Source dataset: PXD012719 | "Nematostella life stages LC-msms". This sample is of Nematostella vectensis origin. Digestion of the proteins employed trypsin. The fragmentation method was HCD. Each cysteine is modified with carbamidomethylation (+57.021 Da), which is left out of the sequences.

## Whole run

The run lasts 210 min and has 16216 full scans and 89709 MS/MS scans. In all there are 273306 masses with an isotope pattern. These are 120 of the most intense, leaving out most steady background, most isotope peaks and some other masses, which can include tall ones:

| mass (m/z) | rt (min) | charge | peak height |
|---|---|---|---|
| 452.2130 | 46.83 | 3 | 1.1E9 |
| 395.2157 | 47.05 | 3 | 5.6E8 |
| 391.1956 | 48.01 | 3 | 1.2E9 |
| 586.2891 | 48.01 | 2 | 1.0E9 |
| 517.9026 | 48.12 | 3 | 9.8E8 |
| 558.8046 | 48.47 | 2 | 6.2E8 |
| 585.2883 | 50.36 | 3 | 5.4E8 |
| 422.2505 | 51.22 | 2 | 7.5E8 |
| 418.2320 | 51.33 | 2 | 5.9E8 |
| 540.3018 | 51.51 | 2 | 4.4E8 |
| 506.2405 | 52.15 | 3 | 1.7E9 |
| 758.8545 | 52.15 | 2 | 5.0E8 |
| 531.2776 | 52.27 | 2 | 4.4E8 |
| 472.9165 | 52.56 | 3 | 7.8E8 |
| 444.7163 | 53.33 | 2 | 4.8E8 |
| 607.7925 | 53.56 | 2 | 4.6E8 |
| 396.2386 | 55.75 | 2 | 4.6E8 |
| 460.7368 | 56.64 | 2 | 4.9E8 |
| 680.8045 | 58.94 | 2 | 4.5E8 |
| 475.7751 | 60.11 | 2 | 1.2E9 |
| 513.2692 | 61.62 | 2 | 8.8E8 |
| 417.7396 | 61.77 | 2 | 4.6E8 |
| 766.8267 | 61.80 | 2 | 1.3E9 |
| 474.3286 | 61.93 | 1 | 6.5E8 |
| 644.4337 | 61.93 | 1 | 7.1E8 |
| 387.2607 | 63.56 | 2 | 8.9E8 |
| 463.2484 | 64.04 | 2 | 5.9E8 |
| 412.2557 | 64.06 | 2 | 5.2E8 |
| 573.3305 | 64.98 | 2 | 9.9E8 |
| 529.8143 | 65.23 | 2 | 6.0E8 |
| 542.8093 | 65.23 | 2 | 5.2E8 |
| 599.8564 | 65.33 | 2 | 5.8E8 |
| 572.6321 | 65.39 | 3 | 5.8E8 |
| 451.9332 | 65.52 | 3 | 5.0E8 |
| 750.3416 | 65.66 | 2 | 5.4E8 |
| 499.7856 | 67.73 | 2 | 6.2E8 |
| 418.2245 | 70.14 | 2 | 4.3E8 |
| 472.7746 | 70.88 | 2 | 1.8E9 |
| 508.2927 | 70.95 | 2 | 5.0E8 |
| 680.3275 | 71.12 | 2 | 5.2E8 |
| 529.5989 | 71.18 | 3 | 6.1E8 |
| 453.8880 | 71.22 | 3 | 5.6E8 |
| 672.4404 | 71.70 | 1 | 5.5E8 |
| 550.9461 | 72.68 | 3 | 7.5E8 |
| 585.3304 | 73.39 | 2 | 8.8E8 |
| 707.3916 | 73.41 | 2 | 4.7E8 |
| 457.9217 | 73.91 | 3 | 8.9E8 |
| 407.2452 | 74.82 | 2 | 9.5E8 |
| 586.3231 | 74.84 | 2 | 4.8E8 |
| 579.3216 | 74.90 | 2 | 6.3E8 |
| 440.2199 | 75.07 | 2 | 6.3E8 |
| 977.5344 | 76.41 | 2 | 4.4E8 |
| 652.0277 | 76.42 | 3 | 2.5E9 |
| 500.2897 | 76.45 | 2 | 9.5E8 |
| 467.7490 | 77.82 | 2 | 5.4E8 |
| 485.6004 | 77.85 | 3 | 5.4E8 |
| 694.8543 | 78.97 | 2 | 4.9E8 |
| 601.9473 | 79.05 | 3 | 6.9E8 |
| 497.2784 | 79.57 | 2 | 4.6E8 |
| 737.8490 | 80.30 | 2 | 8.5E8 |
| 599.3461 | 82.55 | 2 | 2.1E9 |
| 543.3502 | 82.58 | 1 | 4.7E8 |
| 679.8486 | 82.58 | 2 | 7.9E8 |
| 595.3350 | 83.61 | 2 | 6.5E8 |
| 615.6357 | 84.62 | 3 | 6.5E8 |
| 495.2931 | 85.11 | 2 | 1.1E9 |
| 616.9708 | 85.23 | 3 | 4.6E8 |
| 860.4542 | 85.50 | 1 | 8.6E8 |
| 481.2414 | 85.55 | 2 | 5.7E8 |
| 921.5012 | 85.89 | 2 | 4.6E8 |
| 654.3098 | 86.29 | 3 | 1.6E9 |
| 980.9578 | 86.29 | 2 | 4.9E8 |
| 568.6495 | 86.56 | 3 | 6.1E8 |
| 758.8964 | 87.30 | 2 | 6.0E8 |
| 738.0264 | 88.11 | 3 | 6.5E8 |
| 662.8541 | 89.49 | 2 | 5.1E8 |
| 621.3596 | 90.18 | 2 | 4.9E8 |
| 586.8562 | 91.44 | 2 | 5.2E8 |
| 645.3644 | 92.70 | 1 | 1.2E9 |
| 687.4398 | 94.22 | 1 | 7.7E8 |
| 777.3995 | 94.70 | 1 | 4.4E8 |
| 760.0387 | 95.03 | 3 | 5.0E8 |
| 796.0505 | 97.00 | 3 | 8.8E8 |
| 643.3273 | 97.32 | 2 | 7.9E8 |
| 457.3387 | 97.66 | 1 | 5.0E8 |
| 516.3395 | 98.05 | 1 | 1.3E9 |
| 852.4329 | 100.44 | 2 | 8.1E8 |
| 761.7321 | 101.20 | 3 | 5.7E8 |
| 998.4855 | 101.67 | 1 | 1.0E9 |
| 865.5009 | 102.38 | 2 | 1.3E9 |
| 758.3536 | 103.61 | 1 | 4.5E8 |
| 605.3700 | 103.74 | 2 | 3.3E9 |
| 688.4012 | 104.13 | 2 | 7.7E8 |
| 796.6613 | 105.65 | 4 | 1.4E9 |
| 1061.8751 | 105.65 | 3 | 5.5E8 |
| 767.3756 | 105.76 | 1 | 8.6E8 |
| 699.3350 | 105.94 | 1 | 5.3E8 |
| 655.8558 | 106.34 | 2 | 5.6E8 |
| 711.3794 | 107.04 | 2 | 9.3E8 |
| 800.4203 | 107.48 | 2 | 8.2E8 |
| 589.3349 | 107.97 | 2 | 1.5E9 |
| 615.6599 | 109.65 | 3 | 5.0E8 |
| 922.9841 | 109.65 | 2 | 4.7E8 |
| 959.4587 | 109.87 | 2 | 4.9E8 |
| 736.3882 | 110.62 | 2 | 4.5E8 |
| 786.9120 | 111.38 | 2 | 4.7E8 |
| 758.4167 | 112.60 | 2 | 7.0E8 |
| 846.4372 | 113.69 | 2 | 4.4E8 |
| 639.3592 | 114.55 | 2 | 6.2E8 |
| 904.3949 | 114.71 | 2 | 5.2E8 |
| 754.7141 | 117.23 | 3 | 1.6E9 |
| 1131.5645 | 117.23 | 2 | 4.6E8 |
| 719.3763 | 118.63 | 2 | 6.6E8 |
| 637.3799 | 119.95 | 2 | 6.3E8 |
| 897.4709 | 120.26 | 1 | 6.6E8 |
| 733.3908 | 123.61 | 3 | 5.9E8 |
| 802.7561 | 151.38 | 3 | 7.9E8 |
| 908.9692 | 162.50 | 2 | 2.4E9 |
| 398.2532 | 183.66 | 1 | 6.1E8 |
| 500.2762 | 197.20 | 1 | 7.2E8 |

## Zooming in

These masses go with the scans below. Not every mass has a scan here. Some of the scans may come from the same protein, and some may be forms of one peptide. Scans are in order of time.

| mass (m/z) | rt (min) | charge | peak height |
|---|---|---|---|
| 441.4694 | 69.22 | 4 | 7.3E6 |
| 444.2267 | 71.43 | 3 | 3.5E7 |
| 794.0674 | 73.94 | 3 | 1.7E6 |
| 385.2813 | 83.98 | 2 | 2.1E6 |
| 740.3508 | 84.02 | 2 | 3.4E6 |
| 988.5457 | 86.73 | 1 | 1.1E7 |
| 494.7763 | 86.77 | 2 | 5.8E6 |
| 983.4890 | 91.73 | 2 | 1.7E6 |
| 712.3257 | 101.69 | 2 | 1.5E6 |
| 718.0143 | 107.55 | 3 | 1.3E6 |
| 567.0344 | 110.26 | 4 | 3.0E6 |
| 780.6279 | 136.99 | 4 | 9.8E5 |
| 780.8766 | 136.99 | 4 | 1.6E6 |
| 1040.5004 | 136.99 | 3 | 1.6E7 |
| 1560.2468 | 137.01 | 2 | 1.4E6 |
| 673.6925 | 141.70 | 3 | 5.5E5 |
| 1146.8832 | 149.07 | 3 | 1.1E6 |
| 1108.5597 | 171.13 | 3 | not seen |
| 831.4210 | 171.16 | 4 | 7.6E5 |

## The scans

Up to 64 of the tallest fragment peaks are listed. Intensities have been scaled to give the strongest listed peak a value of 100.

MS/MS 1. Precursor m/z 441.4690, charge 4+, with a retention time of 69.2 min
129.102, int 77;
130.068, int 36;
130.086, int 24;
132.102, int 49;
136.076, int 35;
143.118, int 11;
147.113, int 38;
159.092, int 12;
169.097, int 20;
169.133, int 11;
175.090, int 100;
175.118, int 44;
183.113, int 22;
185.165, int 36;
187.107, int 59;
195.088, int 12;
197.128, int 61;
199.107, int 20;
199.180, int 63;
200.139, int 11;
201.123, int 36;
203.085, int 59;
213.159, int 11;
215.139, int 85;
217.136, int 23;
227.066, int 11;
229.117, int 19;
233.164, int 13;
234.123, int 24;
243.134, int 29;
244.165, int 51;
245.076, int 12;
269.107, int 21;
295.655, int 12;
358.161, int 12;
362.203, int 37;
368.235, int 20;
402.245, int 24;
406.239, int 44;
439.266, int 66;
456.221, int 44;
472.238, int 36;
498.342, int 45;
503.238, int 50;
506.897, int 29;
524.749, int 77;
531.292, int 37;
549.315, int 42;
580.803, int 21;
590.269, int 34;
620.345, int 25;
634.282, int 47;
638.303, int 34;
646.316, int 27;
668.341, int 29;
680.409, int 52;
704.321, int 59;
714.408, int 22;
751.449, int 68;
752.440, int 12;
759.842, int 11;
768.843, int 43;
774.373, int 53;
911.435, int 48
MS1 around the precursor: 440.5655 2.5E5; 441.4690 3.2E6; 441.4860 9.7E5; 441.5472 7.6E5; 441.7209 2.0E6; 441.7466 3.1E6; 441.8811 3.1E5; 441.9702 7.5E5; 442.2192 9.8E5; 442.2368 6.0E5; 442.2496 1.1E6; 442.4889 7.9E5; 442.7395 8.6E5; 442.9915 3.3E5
Fragment assignments:
175.118: y1 +R
402.245: y3 +NI
531.292: y4 +E
646.316: y5 +D
774.373: y6 +Q
911.435: y7 +H
456.221: y7 2+
524.749: y8 2+ +H
590.269: y9 2+ +M
704.321: y11 2+ +DL
768.843: y12 2+ +E
638.303: y10-NH3 2+
759.842: y12-H2O 2+
199.180: a2
358.161: internal-LED
Candidate: LLEDLMHHQDENIR 99%
Source protein: Uncharacterized protein (NEMVEDRAFT_v1g238452, A7RI49)

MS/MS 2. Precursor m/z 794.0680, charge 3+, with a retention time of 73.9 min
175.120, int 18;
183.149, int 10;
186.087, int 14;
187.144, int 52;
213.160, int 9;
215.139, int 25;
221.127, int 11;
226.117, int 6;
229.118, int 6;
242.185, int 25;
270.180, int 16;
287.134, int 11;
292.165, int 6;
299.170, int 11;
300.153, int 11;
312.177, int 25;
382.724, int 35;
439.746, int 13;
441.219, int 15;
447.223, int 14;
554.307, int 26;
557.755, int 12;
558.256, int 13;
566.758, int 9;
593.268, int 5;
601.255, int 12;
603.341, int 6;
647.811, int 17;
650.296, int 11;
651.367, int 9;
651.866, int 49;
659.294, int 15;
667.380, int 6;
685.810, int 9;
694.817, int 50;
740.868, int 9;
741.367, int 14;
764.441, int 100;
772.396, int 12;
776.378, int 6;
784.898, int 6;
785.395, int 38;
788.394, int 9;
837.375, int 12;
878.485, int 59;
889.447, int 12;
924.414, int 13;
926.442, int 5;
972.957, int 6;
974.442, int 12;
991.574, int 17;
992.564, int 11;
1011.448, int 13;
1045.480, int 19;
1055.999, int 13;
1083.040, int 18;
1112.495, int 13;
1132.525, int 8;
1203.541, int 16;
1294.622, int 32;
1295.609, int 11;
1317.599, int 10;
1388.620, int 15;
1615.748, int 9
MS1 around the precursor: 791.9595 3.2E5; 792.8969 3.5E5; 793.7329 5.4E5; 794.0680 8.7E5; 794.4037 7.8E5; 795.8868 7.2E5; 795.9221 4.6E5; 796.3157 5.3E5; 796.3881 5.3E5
Fragment assignments:
175.120: y1 +R
312.177: y2 +H
441.219: y3 +E
554.307: y4 +L
667.380: y5 +L
764.441: y6 +P
382.724: y6 2+
878.485: y7 +N
439.746: y7 2+
991.574: y8 +L
1083.040: y19 2+
215.139: b2 +TI
974.442: b8
1045.480: b9 +A
1132.525: b10 +S
566.758: b10 2+
1203.541: b11 +A
1317.599: b12 +N
659.294: b12 2+
1388.620: b13 +A
694.817: b13 2+
1615.748: b15 +LN
557.755: b10-H2O 2+
558.256: b10-NH3 2+
593.268: b11-H2O 2+
650.296: b12-H2O 2+
685.810: b13-H2O 2+
187.144: a2
186.087: internal-AN
299.170: internal-NAL
Candidate: TIEESREEASANALNPLLEHR selected as M+1 99%
Source protein: DRBM domain-containing protein (NEMVEDRAFT_v1g212566, A7SHZ6)

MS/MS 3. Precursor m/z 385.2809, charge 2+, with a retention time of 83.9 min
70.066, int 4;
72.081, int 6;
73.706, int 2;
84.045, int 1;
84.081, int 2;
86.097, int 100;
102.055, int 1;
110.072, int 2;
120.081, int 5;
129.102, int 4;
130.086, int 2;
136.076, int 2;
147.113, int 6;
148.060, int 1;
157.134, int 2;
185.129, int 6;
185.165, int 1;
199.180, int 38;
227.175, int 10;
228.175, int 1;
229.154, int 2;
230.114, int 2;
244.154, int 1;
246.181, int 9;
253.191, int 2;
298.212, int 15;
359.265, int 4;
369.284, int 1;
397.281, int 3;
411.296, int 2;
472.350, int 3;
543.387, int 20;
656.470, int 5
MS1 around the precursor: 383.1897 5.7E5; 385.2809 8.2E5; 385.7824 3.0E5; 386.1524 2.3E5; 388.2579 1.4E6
Fragment assignments:
147.113: y1 +K
246.181: y2 +V
359.265: y3 +L
472.350: y4 +L
543.387: y5 +A
656.470: y6 +L
227.175: b2 +LL
298.212: b3 +A
411.296: b4 +L
129.102: y1-H2O
130.086: y1-NH3
229.154: y2-NH3
199.180: a2
157.134: internal-LA-CO
185.129: internal-LA
397.281: internal-ALLV
72.081: imm. V
84.081: imm. K-NH3
86.097: imm. L/I
Candidate: LLALLVK 99%
Source protein: Uncharacterized protein (NEMVEDRAFT_v1g238452, A7RI49)

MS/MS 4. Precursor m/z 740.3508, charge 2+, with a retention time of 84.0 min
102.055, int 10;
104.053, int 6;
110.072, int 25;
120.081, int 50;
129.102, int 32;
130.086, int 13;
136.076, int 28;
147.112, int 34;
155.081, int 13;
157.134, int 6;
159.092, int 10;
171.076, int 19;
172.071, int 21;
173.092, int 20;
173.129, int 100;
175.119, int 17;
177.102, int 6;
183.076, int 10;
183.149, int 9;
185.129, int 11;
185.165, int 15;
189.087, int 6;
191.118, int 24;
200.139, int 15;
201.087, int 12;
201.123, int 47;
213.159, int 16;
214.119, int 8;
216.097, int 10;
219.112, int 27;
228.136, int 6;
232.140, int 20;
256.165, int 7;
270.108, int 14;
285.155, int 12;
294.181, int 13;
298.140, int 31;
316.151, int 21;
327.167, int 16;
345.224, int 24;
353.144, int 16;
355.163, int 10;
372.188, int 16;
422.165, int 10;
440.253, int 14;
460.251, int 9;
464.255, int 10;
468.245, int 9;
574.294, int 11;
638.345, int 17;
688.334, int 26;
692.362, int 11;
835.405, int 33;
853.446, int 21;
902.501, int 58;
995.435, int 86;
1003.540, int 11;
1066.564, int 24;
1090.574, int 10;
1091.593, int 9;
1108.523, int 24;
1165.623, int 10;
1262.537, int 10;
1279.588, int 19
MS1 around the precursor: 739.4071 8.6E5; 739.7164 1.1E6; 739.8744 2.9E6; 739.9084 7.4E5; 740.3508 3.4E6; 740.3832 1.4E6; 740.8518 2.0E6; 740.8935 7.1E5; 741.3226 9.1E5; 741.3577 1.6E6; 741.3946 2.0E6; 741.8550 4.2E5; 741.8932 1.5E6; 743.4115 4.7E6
Fragment assignments:
175.119: y1 +R
232.140: y2 +G
345.224: y3 +L
460.251: y4 +D
574.294: y5 +N
688.334: y6 +N
835.405: y7 +F
995.435: y8 +C
1108.523: y9 +I
1279.588: y11 +GN
201.123: b2 +SI
372.188: b4 +GN
355.163: b4-NH3
468.245: b5-NH3
173.129: a2
172.071: internal-GN
200.139: internal-NI-CO
228.136: internal-NI
285.155: internal-IGN
120.081: imm. F
Candidate: SIGNICFNNDLGR 99%
Source protein: Uncharacterized protein (NEMVEDRAFT_v1g238452, A7RI49)

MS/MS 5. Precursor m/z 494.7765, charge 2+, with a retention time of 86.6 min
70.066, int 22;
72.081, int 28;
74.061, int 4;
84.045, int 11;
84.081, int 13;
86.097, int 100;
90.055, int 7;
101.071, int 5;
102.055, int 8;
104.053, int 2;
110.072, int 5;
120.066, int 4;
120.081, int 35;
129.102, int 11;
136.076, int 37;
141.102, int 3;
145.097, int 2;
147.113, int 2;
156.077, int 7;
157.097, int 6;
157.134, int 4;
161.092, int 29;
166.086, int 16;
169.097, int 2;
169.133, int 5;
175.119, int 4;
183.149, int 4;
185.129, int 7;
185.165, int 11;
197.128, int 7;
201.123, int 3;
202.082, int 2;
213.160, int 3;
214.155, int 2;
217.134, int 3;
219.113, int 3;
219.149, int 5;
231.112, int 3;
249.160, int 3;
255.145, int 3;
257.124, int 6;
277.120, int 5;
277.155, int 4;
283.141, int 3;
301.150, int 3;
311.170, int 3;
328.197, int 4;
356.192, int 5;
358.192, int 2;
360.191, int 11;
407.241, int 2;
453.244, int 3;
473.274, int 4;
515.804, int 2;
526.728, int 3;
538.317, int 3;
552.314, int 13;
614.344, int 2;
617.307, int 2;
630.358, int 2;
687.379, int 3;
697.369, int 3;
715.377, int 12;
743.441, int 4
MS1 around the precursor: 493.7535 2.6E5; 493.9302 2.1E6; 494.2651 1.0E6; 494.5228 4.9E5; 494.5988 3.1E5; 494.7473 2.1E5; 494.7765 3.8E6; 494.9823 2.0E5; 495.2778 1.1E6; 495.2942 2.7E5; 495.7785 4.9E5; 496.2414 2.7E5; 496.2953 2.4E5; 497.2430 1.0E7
Fragment assignments:
90.055: y1 +A
161.092: y2 +A
157.097: b2 +VG
356.192: b5 +AGA
453.244: b6 +P
552.314: b7 +V
715.377: b8 +Y
697.369: b8-H2O
129.102: a2
328.197: a5
687.379: a8
141.102: internal-AP-CO
157.134: internal-LA-CO
169.097: internal-AP
169.133: internal-PV-CO
185.129: internal-LA
197.128: internal-PV
249.160: internal-YL-CO
257.124: internal-GAGA
277.155: internal-YL
360.191: internal-PVY
473.274: internal-PVYL
70.066: imm. P
72.081: imm. V
86.097: imm. L/I
136.076: imm. Y
Candidate: VGAGAPVYLAA 99%
Source protein: Histone H2A (NEMVEDRAFT_v1g225293, A7TCL7)

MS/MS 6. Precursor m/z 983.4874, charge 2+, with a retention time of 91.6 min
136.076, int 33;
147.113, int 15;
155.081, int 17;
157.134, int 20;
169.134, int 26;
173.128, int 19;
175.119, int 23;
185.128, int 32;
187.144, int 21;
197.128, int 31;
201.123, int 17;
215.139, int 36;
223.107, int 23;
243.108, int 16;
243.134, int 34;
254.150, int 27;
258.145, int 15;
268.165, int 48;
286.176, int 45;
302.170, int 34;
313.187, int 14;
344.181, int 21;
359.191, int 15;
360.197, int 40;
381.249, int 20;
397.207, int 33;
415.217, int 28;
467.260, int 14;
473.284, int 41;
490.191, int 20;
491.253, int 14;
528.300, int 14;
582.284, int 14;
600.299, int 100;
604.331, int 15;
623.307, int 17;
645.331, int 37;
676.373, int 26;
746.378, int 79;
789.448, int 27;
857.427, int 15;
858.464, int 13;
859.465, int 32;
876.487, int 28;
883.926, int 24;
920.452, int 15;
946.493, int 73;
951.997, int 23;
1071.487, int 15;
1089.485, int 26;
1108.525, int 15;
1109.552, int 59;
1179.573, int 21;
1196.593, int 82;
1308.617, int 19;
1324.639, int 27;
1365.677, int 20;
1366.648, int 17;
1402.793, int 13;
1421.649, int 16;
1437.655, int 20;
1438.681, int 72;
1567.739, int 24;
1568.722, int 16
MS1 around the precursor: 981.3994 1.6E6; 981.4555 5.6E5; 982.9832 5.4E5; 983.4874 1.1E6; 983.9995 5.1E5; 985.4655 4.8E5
Fragment assignments:
175.119: y1 +R
360.197: y3 +AN
473.284: y4 +I
645.331: y6 +GD
746.378: y7 +T
859.465: y8 +I
946.493: y9 +S
1109.552: y10 +Y
1196.593: y11 +S
1324.639: y12 +Q
1438.681: y13 +N
1567.739: y14 +E
185.128: b2 +AI
286.176: b3 +T
528.300: b5 +LE
857.427: b8 +NQS
1179.573: y11-NH3
1421.649: y13-NH3
268.165: b3-H2O
381.249: b4-H2O
157.134: a2
173.128: internal-SI-CO
187.144: internal-IT-CO
197.128: internal-IT-H2O
201.123: internal-SI
215.139: internal-IT
243.108: internal-NQ
243.134: internal-LE
302.170: internal-SIT
344.181: internal-TLE
359.191: internal-SITG
136.076: imm. Y
Candidate: AITLENQSYSITGDIANR 90%
Source protein: Uncharacterized protein (NEMVEDRAFT_v1g238452, A7RI49)

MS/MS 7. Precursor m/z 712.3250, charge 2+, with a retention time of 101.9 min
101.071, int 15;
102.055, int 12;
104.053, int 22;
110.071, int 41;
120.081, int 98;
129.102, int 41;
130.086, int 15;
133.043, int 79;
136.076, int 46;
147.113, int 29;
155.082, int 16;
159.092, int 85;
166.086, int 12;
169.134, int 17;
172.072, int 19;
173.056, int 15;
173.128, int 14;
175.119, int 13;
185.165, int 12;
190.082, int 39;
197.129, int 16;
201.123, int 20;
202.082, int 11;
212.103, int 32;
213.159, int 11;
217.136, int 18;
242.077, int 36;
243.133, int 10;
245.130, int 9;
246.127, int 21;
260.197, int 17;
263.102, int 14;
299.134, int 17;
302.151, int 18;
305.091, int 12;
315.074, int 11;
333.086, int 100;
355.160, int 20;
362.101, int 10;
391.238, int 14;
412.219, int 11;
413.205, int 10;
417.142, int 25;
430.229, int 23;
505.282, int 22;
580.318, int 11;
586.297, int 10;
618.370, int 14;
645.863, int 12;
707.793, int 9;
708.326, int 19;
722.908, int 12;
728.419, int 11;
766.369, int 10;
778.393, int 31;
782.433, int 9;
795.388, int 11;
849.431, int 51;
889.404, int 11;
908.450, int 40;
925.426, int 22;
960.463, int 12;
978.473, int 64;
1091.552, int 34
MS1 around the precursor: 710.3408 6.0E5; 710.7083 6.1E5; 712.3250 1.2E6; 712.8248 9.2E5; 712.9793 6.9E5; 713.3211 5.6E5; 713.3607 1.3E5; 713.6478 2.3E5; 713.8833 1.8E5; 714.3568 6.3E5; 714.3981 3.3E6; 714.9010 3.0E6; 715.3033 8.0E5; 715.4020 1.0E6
Fragment assignments:
147.113: y1 +K
260.197: y2 +L
391.238: y3 +M
505.282: y4 +N
618.370: y5 +L
778.393: y6 +C
849.431: y7 +A
978.473: y8 +E
1091.552: y9 +L
173.056: b2 +DG
333.086: b3 +C
129.102: y1-H2O
130.086: y1-NH3
960.463: y8-H2O
315.074: b3-H2O
305.091: a3
102.055: imm. E
104.053: imm. M
133.043: imm. C(cam)
Candidate: DGCLEACLNMLK 99%
Source protein: Uncharacterized protein (NEMVEDRAFT_v1g238452, A7RI49)

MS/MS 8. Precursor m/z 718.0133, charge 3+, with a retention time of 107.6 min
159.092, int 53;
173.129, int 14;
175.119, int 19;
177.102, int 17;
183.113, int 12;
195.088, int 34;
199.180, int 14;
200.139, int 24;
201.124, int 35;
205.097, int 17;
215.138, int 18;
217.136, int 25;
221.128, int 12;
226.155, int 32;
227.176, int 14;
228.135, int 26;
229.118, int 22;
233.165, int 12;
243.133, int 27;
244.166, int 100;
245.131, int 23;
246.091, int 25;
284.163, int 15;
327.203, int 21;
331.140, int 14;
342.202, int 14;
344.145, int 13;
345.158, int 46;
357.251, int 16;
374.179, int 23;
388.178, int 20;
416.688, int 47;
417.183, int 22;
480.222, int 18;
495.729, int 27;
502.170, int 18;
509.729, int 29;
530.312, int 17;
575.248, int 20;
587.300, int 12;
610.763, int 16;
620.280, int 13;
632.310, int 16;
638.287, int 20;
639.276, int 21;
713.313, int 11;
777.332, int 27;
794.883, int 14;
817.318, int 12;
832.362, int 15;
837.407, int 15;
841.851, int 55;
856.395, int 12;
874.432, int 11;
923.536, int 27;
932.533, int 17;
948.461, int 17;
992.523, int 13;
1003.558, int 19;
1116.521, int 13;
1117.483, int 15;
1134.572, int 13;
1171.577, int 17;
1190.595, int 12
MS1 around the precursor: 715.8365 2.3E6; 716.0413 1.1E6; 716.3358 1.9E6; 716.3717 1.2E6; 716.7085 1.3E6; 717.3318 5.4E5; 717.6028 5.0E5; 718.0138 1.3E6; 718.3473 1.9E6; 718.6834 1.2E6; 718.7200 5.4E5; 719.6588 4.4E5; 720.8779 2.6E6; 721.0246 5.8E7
Fragment assignments:
244.166: y2 +PK
357.251: y3 +L
1003.558: y9
1134.572: y10 +M
195.088: b2 +HG
480.222: b5 +LGD
638.287: b7 +TG
388.178: b8 2+ +H
832.362: b9 +G
416.688: b9 2+
509.729: b10 2+ +W
575.248: b11 2+ +M
610.763: b12 2+ +A
639.276: b13 2+ +G
777.332: b15 2+ +FE
841.851: b16 2+ +E
226.155: y2-H2O
620.280: b7-H2O
228.135: internal-GLG
159.092: imm. W
Candidate: HGLGDTGHGWMAGFEEILPK 99%
Source protein: palmitoyl-protein hydrolase (NEMVEDRAFT_v1g230518, A7SM87)

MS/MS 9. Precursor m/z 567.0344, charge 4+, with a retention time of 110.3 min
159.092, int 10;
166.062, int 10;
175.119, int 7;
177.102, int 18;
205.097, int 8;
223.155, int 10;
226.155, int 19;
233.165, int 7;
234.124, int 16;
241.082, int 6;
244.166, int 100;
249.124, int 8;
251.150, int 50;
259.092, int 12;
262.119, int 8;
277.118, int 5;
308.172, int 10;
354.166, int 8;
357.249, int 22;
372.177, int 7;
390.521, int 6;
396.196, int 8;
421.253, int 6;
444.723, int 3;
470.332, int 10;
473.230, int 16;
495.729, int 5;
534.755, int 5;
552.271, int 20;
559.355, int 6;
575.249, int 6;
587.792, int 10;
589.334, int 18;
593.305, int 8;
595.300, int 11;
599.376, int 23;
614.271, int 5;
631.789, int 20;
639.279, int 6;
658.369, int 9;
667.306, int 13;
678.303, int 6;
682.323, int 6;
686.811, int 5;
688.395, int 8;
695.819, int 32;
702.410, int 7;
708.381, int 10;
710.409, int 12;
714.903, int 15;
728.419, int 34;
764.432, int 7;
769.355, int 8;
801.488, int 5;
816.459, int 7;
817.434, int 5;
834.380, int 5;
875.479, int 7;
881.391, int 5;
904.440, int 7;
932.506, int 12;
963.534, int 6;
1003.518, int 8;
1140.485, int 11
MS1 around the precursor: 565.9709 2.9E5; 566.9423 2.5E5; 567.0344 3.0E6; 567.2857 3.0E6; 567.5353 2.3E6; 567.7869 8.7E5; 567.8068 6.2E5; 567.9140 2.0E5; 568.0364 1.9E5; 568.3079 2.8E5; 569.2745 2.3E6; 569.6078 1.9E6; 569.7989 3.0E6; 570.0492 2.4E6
Against scan 8, the neutral mass is about 113.09 Da heavier. Recurring here: that scan's y2 and y3. Moved by the same mass, divided by the ion's charge: scan 8's b2 to 308.172 (b3 here), b5 to 593.305 (b6 here), b8 2+ to 444.723 (b9 2+ here), b9 2+ to 473.230 (b10 2+ here), b11 2+ to 631.789 (b12 2+ here).
Fragment assignments:
244.166: y2 +PK
357.249: y3 +L
470.332: y4 +I
599.376: y5 +E
728.419: y6 +E
875.479: y7 +F
932.506: y8 +G
251.150: b2 +LH
308.172: b3 +G
421.253: b4 +L
593.305: b6 +GD
444.723: b9 2+ +TGH
473.230: b10 2+ +G
631.789: b12 2+ +WM
667.306: b13 2+ +A
695.819: b14 2+ +G
769.355: b15 2+ +F
226.155: y2-H2O
710.409: y6-H2O
686.811: b14-H2O 2+
223.155: a2
177.102: internal-GF-CO
205.097: internal-GF
241.082: internal-EE-H2O
249.124: internal-FE-CO
259.092: internal-EE
277.118: internal-FE
354.166: internal-EEI-H2O
372.177: internal-EEI
159.092: imm. W
Candidate: LHGLGDTGHGWMAGFEEILPK 99%
Source protein: palmitoyl-protein hydrolase (NEMVEDRAFT_v1g230518, A7SM87)

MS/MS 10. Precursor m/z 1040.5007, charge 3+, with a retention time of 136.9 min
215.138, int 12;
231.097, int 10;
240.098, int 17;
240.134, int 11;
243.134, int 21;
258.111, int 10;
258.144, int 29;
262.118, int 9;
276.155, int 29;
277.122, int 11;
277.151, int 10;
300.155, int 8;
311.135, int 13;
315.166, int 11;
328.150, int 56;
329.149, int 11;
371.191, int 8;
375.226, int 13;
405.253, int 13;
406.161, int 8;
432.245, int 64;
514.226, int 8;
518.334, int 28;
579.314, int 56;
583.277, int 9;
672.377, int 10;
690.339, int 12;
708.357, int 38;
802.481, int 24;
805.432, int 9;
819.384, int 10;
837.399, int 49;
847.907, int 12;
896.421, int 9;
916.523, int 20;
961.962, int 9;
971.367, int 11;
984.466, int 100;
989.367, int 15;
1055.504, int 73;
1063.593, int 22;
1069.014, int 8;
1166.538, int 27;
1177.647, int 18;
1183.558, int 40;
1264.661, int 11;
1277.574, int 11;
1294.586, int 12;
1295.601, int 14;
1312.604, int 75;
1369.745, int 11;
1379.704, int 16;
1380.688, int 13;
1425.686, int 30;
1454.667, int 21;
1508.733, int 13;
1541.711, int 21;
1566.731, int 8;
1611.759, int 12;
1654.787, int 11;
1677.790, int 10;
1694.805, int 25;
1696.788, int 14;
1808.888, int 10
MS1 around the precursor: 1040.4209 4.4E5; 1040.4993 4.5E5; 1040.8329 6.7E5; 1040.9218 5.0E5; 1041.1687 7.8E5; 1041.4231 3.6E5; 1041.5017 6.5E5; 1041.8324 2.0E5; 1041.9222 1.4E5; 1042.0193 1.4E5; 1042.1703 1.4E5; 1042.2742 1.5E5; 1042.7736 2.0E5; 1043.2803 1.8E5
Fragment assignments:
276.155: y2 +EK
375.226: y3 +V
432.245: y4 +G
579.314: y5 +F
708.357: y6 +E
837.399: y7 +E
984.466: y8 +F
1055.504: y9 +A
1183.558: y10 +Q
1312.604: y11 +E
1425.686: y12 +I
1611.759: y14 +GE
405.253: b3 +KLY
518.334: b4 +I
802.481: b7 +GNL
916.523: b8 +N
1063.593: b9 +F
1177.647: b10 +N
1264.661: b11 +S
1379.704: b12 +D
1508.733: b13 +E
1694.805: b15 +GE
847.907: b15 2+
258.144: y2-H2O
819.384: y7-H2O
1166.538: y10-NH3
583.277: y10-H2O 2+
1294.586: y11-H2O
672.377: b6-NH3
1677.790: b15-NH3
215.138: internal-EI-CO
240.098: internal-EQ-H2O
243.134: internal-EI
258.111: internal-EQ
262.118: internal-NF
300.155: internal-GEI
371.191: internal-IEQ
406.161: internal-FEE
Candidate: KLYIGNLNFNSDEGEIEQAFEEFGVEK 99%
Source protein: RRM domain-containing protein (NEMVEDRAFT_v1g133819, A7SV94)

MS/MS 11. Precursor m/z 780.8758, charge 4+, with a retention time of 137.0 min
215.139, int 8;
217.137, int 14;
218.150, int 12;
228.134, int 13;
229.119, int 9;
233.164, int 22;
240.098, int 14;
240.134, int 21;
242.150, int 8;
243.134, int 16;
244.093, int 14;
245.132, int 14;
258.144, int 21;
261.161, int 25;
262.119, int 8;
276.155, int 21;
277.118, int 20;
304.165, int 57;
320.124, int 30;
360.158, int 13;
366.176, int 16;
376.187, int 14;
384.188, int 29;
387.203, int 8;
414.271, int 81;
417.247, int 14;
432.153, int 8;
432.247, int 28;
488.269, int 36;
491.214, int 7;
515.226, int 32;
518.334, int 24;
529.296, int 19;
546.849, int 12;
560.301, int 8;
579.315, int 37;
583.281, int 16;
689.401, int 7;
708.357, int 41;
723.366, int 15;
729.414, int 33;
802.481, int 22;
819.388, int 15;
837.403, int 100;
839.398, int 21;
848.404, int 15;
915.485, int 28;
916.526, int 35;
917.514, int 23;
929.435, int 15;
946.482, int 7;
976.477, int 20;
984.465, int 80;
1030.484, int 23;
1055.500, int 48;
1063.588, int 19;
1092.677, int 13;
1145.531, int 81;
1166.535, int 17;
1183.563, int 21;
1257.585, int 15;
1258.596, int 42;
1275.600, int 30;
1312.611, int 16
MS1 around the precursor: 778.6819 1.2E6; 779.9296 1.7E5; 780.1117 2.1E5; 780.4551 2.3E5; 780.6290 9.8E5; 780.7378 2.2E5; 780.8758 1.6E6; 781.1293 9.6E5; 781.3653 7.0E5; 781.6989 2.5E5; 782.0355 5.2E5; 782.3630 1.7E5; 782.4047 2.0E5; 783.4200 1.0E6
Fragment assignments:
276.155: y2 +EK
432.247: y4 +GV
579.315: y5 +F
708.357: y6 +E
837.403: y7 +E
984.465: y8 +F
1055.500: y9 +A
1183.563: y10 +Q
1312.611: y11 +E
518.334: b4
689.401: b6 +GN
802.481: b7 +L
916.526: b8 +N
1063.588: b9 +F
258.144: y2-H2O
819.388: y7-H2O
1166.535: y10-NH3
583.281: y10-H2O 2+
839.398: b15-NH3 2+
304.165: internal-FGV
Candidate: KLYIGNLNFNSDEGEIEQAFEEFGVEK selected as M+1 75%; else KLYIGNLNFN[+0.9840]SDEGEIEQAFEEFGVEK 20%
Source protein: RRM domain-containing protein (NEMVEDRAFT_v1g133819, A7SV94)

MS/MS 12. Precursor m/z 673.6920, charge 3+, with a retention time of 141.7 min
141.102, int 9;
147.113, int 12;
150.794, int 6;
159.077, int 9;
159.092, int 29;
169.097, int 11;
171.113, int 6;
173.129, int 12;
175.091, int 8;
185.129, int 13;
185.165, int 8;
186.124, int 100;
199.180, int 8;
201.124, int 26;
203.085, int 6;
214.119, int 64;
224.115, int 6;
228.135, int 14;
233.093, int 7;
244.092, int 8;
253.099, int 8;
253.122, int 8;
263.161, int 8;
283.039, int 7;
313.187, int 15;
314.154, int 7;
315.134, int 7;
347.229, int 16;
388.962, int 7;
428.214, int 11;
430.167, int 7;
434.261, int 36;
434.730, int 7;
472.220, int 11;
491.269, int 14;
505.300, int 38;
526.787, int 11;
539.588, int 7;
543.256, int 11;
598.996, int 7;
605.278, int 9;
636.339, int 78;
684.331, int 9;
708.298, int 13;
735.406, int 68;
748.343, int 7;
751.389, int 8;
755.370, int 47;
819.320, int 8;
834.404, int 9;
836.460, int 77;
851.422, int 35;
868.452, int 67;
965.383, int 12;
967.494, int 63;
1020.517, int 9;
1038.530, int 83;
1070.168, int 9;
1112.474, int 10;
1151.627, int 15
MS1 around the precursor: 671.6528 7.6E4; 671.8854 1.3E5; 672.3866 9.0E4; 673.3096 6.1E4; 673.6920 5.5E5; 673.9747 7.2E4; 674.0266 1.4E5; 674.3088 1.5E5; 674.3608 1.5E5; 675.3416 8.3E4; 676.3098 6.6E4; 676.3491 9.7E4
Fragment assignments:
147.113: y1 +K
347.229: y3 +TV
434.261: y4 +S
505.300: y5 +A
636.339: y6 +M
735.406: y7 +V
836.460: y8 +T
967.494: y9 +M
1038.530: y10 +A
214.119: b2 +NV
313.187: b3 +V
684.331: b6 +QNE
755.370: b7 +A
868.452: b8 +L
1020.517: y10-H2O
851.422: b8-NH3
186.124: a2
159.077: internal-AS
173.129: internal-TV-CO
175.091: internal-AM-CO
185.129: internal-AL
201.124: internal-TV
203.085: internal-AM
228.135: internal-VQ
233.093: internal-MT
244.092: internal-NE
428.214: internal-NEAL
Candidate: NVVQNEALIAMTVMASTVK 99%
Source protein: Uncharacterized protein (NEMVEDRAFT_v1g238452, A7RI49)

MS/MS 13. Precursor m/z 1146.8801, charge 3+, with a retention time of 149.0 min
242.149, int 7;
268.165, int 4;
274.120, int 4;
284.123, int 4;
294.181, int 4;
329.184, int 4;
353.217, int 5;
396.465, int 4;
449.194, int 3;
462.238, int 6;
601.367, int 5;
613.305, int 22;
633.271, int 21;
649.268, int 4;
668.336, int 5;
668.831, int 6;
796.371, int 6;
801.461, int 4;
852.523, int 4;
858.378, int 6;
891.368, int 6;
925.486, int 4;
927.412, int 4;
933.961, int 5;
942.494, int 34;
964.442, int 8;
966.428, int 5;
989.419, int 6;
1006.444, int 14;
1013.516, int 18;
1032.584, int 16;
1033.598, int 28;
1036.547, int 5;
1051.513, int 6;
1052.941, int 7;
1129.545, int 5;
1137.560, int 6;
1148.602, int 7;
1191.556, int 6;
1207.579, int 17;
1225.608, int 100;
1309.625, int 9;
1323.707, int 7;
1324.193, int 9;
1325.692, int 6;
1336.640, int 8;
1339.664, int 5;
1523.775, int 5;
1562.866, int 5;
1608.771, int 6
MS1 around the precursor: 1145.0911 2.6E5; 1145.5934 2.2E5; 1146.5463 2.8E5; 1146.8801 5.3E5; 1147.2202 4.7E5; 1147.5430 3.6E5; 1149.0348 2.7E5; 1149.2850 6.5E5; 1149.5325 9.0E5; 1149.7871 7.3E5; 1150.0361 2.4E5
Fragment assignments:
601.367: y5
942.494: y8 +PED
1013.516: y9 +A
1225.608: y11 +PD
613.305: y11 2+
1523.775: y14 +GLQ
1006.444: b9
1207.579: y11-H2O
1336.640: y12-NH3
668.336: y12-H2O 2+
668.831: y12-NH3 2+
858.378: b8-NH3
989.419: b9-NH3
242.149: internal-LQ
274.120: internal-SW
284.123: internal-PDA
329.184: internal-TLN
462.238: internal-YGLQ
633.271: internal-PSWFD
Candidate: VTLNMGMQMPSWFDIYGLQPDAPEDQVNIK selected as M+1 60%
Source protein: palmitoyl-protein hydrolase (NEMVEDRAFT_v1g230518, A7SM87), if the peptide is right

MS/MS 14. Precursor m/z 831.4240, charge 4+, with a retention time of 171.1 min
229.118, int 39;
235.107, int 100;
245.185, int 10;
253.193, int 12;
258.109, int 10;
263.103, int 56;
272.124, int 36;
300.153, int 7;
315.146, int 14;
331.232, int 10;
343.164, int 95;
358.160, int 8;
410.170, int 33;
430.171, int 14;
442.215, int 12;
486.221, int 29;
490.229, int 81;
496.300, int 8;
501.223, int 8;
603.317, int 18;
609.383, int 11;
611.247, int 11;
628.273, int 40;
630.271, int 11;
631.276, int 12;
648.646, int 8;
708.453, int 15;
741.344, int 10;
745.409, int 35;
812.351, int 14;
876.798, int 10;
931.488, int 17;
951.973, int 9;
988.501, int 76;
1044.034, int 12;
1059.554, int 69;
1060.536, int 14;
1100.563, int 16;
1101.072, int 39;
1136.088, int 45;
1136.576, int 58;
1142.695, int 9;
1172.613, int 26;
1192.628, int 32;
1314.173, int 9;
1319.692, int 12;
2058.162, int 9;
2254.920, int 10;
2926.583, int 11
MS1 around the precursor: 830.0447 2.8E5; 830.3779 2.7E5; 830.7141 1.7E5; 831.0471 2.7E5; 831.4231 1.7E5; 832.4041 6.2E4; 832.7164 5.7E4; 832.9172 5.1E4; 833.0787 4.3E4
Fragment assignments:
496.300: y4
609.383: y5 +L
708.453: y6 +V
951.973: y16 2+
1044.034: y18 2+ +AL
1100.563: y19 2+ +L
1136.088: y20 2+ +A
1192.628: y21 2+ +I
1314.173: y23 2+ +GW
263.103: b2 +DF
410.170: b3 +F
235.107: a2
300.153: internal-ALD
315.146: internal-AGW
343.164: internal-DNI
430.171: internal-DAGW
486.221: internal-LENE
1101.072: y19 2+ M+1
Candidate: DFFVDAGWIALALDHLENEDDNIVLHALR selected as M+1 90%
Source protein: Uncharacterized protein (NEMVEDRAFT_v1g238452, A7RI49)

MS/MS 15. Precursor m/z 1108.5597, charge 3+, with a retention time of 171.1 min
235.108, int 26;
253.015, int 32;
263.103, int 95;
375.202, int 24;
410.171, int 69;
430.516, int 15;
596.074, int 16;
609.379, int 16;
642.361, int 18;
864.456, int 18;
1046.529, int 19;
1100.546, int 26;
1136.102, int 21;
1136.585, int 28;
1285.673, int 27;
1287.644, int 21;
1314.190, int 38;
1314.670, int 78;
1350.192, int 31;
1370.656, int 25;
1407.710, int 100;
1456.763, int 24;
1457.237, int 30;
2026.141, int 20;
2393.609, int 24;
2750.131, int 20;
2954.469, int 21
Fragment assignments:
609.379: y5
1136.585: y20 2+
1314.670: y23 2+ +GWI
1350.192: y24 2+ +A
1407.710: y25 2+ +D
1457.237: y26 2+ +V
263.103: b2 +DF
410.171: b3 +F
235.108: a2
Candidate: DFFVDAGWIALALDHLEN[+0.9840]EDDNIVLHALR selected as M+1 40%; else DFFVDAGWIALALDHLENEDDN[+0.9840]IVLHALR selected as M+1 35%; else DFFVDAGWIALALDHLENEDDNIVLHALR selected as M+2 10%
Source protein: Uncharacterized protein (NEMVEDRAFT_v1g238452, A7RI49)

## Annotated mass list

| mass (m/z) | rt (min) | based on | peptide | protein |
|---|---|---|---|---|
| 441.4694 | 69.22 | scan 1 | LLEDLMHHQDENIR | Uncharacterized protein (A7RI49) |
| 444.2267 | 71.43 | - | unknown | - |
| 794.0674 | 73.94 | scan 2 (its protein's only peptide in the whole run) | TIEESREEASANALNPLLEHR selected as M+1 | DRBM domain-containing protein (A7SHZ6) (rests on one peptide) |
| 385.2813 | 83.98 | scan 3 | LLALLVK | Uncharacterized protein (A7RI49) |
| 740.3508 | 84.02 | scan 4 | SIGNICFNNDLGR | Uncharacterized protein (A7RI49) |
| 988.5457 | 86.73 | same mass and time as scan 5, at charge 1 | VGAGAPVYLAA | Histone H2A (A7TCL7) |
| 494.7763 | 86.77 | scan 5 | VGAGAPVYLAA | Histone H2A (A7TCL7) |
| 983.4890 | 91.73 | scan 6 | AITLENQSYSITGDIANR | Uncharacterized protein (A7RI49) |
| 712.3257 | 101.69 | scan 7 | DGCLEACLNMLK | Uncharacterized protein (A7RI49) |
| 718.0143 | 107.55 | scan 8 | HGLGDTGHGWMAGFEEILPK | palmitoyl-protein hydrolase (A7SM87) |
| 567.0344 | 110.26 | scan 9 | LHGLGDTGHGWMAGFEEILPK | palmitoyl-protein hydrolase (A7SM87) |
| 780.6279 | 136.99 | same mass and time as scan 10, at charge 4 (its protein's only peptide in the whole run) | KLYIGNLNFNSDEGEIEQAFEEFGVEK | RRM domain-containing protein (A7SV94) (rests on one peptide) |
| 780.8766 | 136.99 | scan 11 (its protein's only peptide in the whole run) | KLYIGNLNFNSDEGEIEQAFEEFGVEK selected as M+1 (uncertain) | RRM domain-containing protein (A7SV94) (rests on one peptide) |
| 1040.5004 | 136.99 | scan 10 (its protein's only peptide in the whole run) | KLYIGNLNFNSDEGEIEQAFEEFGVEK | RRM domain-containing protein (A7SV94) (rests on one peptide) |
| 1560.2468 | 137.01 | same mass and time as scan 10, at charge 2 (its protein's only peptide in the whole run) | KLYIGNLNFNSDEGEIEQAFEEFGVEK | RRM domain-containing protein (A7SV94) (rests on one peptide) |
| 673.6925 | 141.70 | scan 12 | NVVQNEALIAMTVMASTVK | Uncharacterized protein (A7RI49) |
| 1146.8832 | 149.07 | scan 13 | VTLNMGMQMPSWFDIYGLQPDAPEDQVNIK selected as M+1 (uncertain) | palmitoyl-protein hydrolase (A7SM87), if the peptide is right |
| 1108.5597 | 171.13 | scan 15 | DFFVDAGWIALALDHLEN[+0.9840]EDDNIVLHALR selected as M+1 (uncertain) | Uncharacterized protein (A7RI49) |
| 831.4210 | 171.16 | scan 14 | DFFVDAGWIALALDHLENEDDNIVLHALR selected as M+1 | Uncharacterized protein (A7RI49) |

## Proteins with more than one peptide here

- Scans 1, 3, 4, 6, 7, 12, 14 and 15: 7 peptides of Uncharacterized protein (NEMVEDRAFT_v1g238452, A7RI49). These scans cover residues 84-125, 365-376, 399-416, 445-451, 480-498 and 556-569 of its 588 residues.
- Scans 8 and 9: 2 peptides of palmitoyl-protein hydrolase (NEMVEDRAFT_v1g230518, A7SM87). These scans cover residues 16-36 of its 218 residues. Scan 13 may belong here too.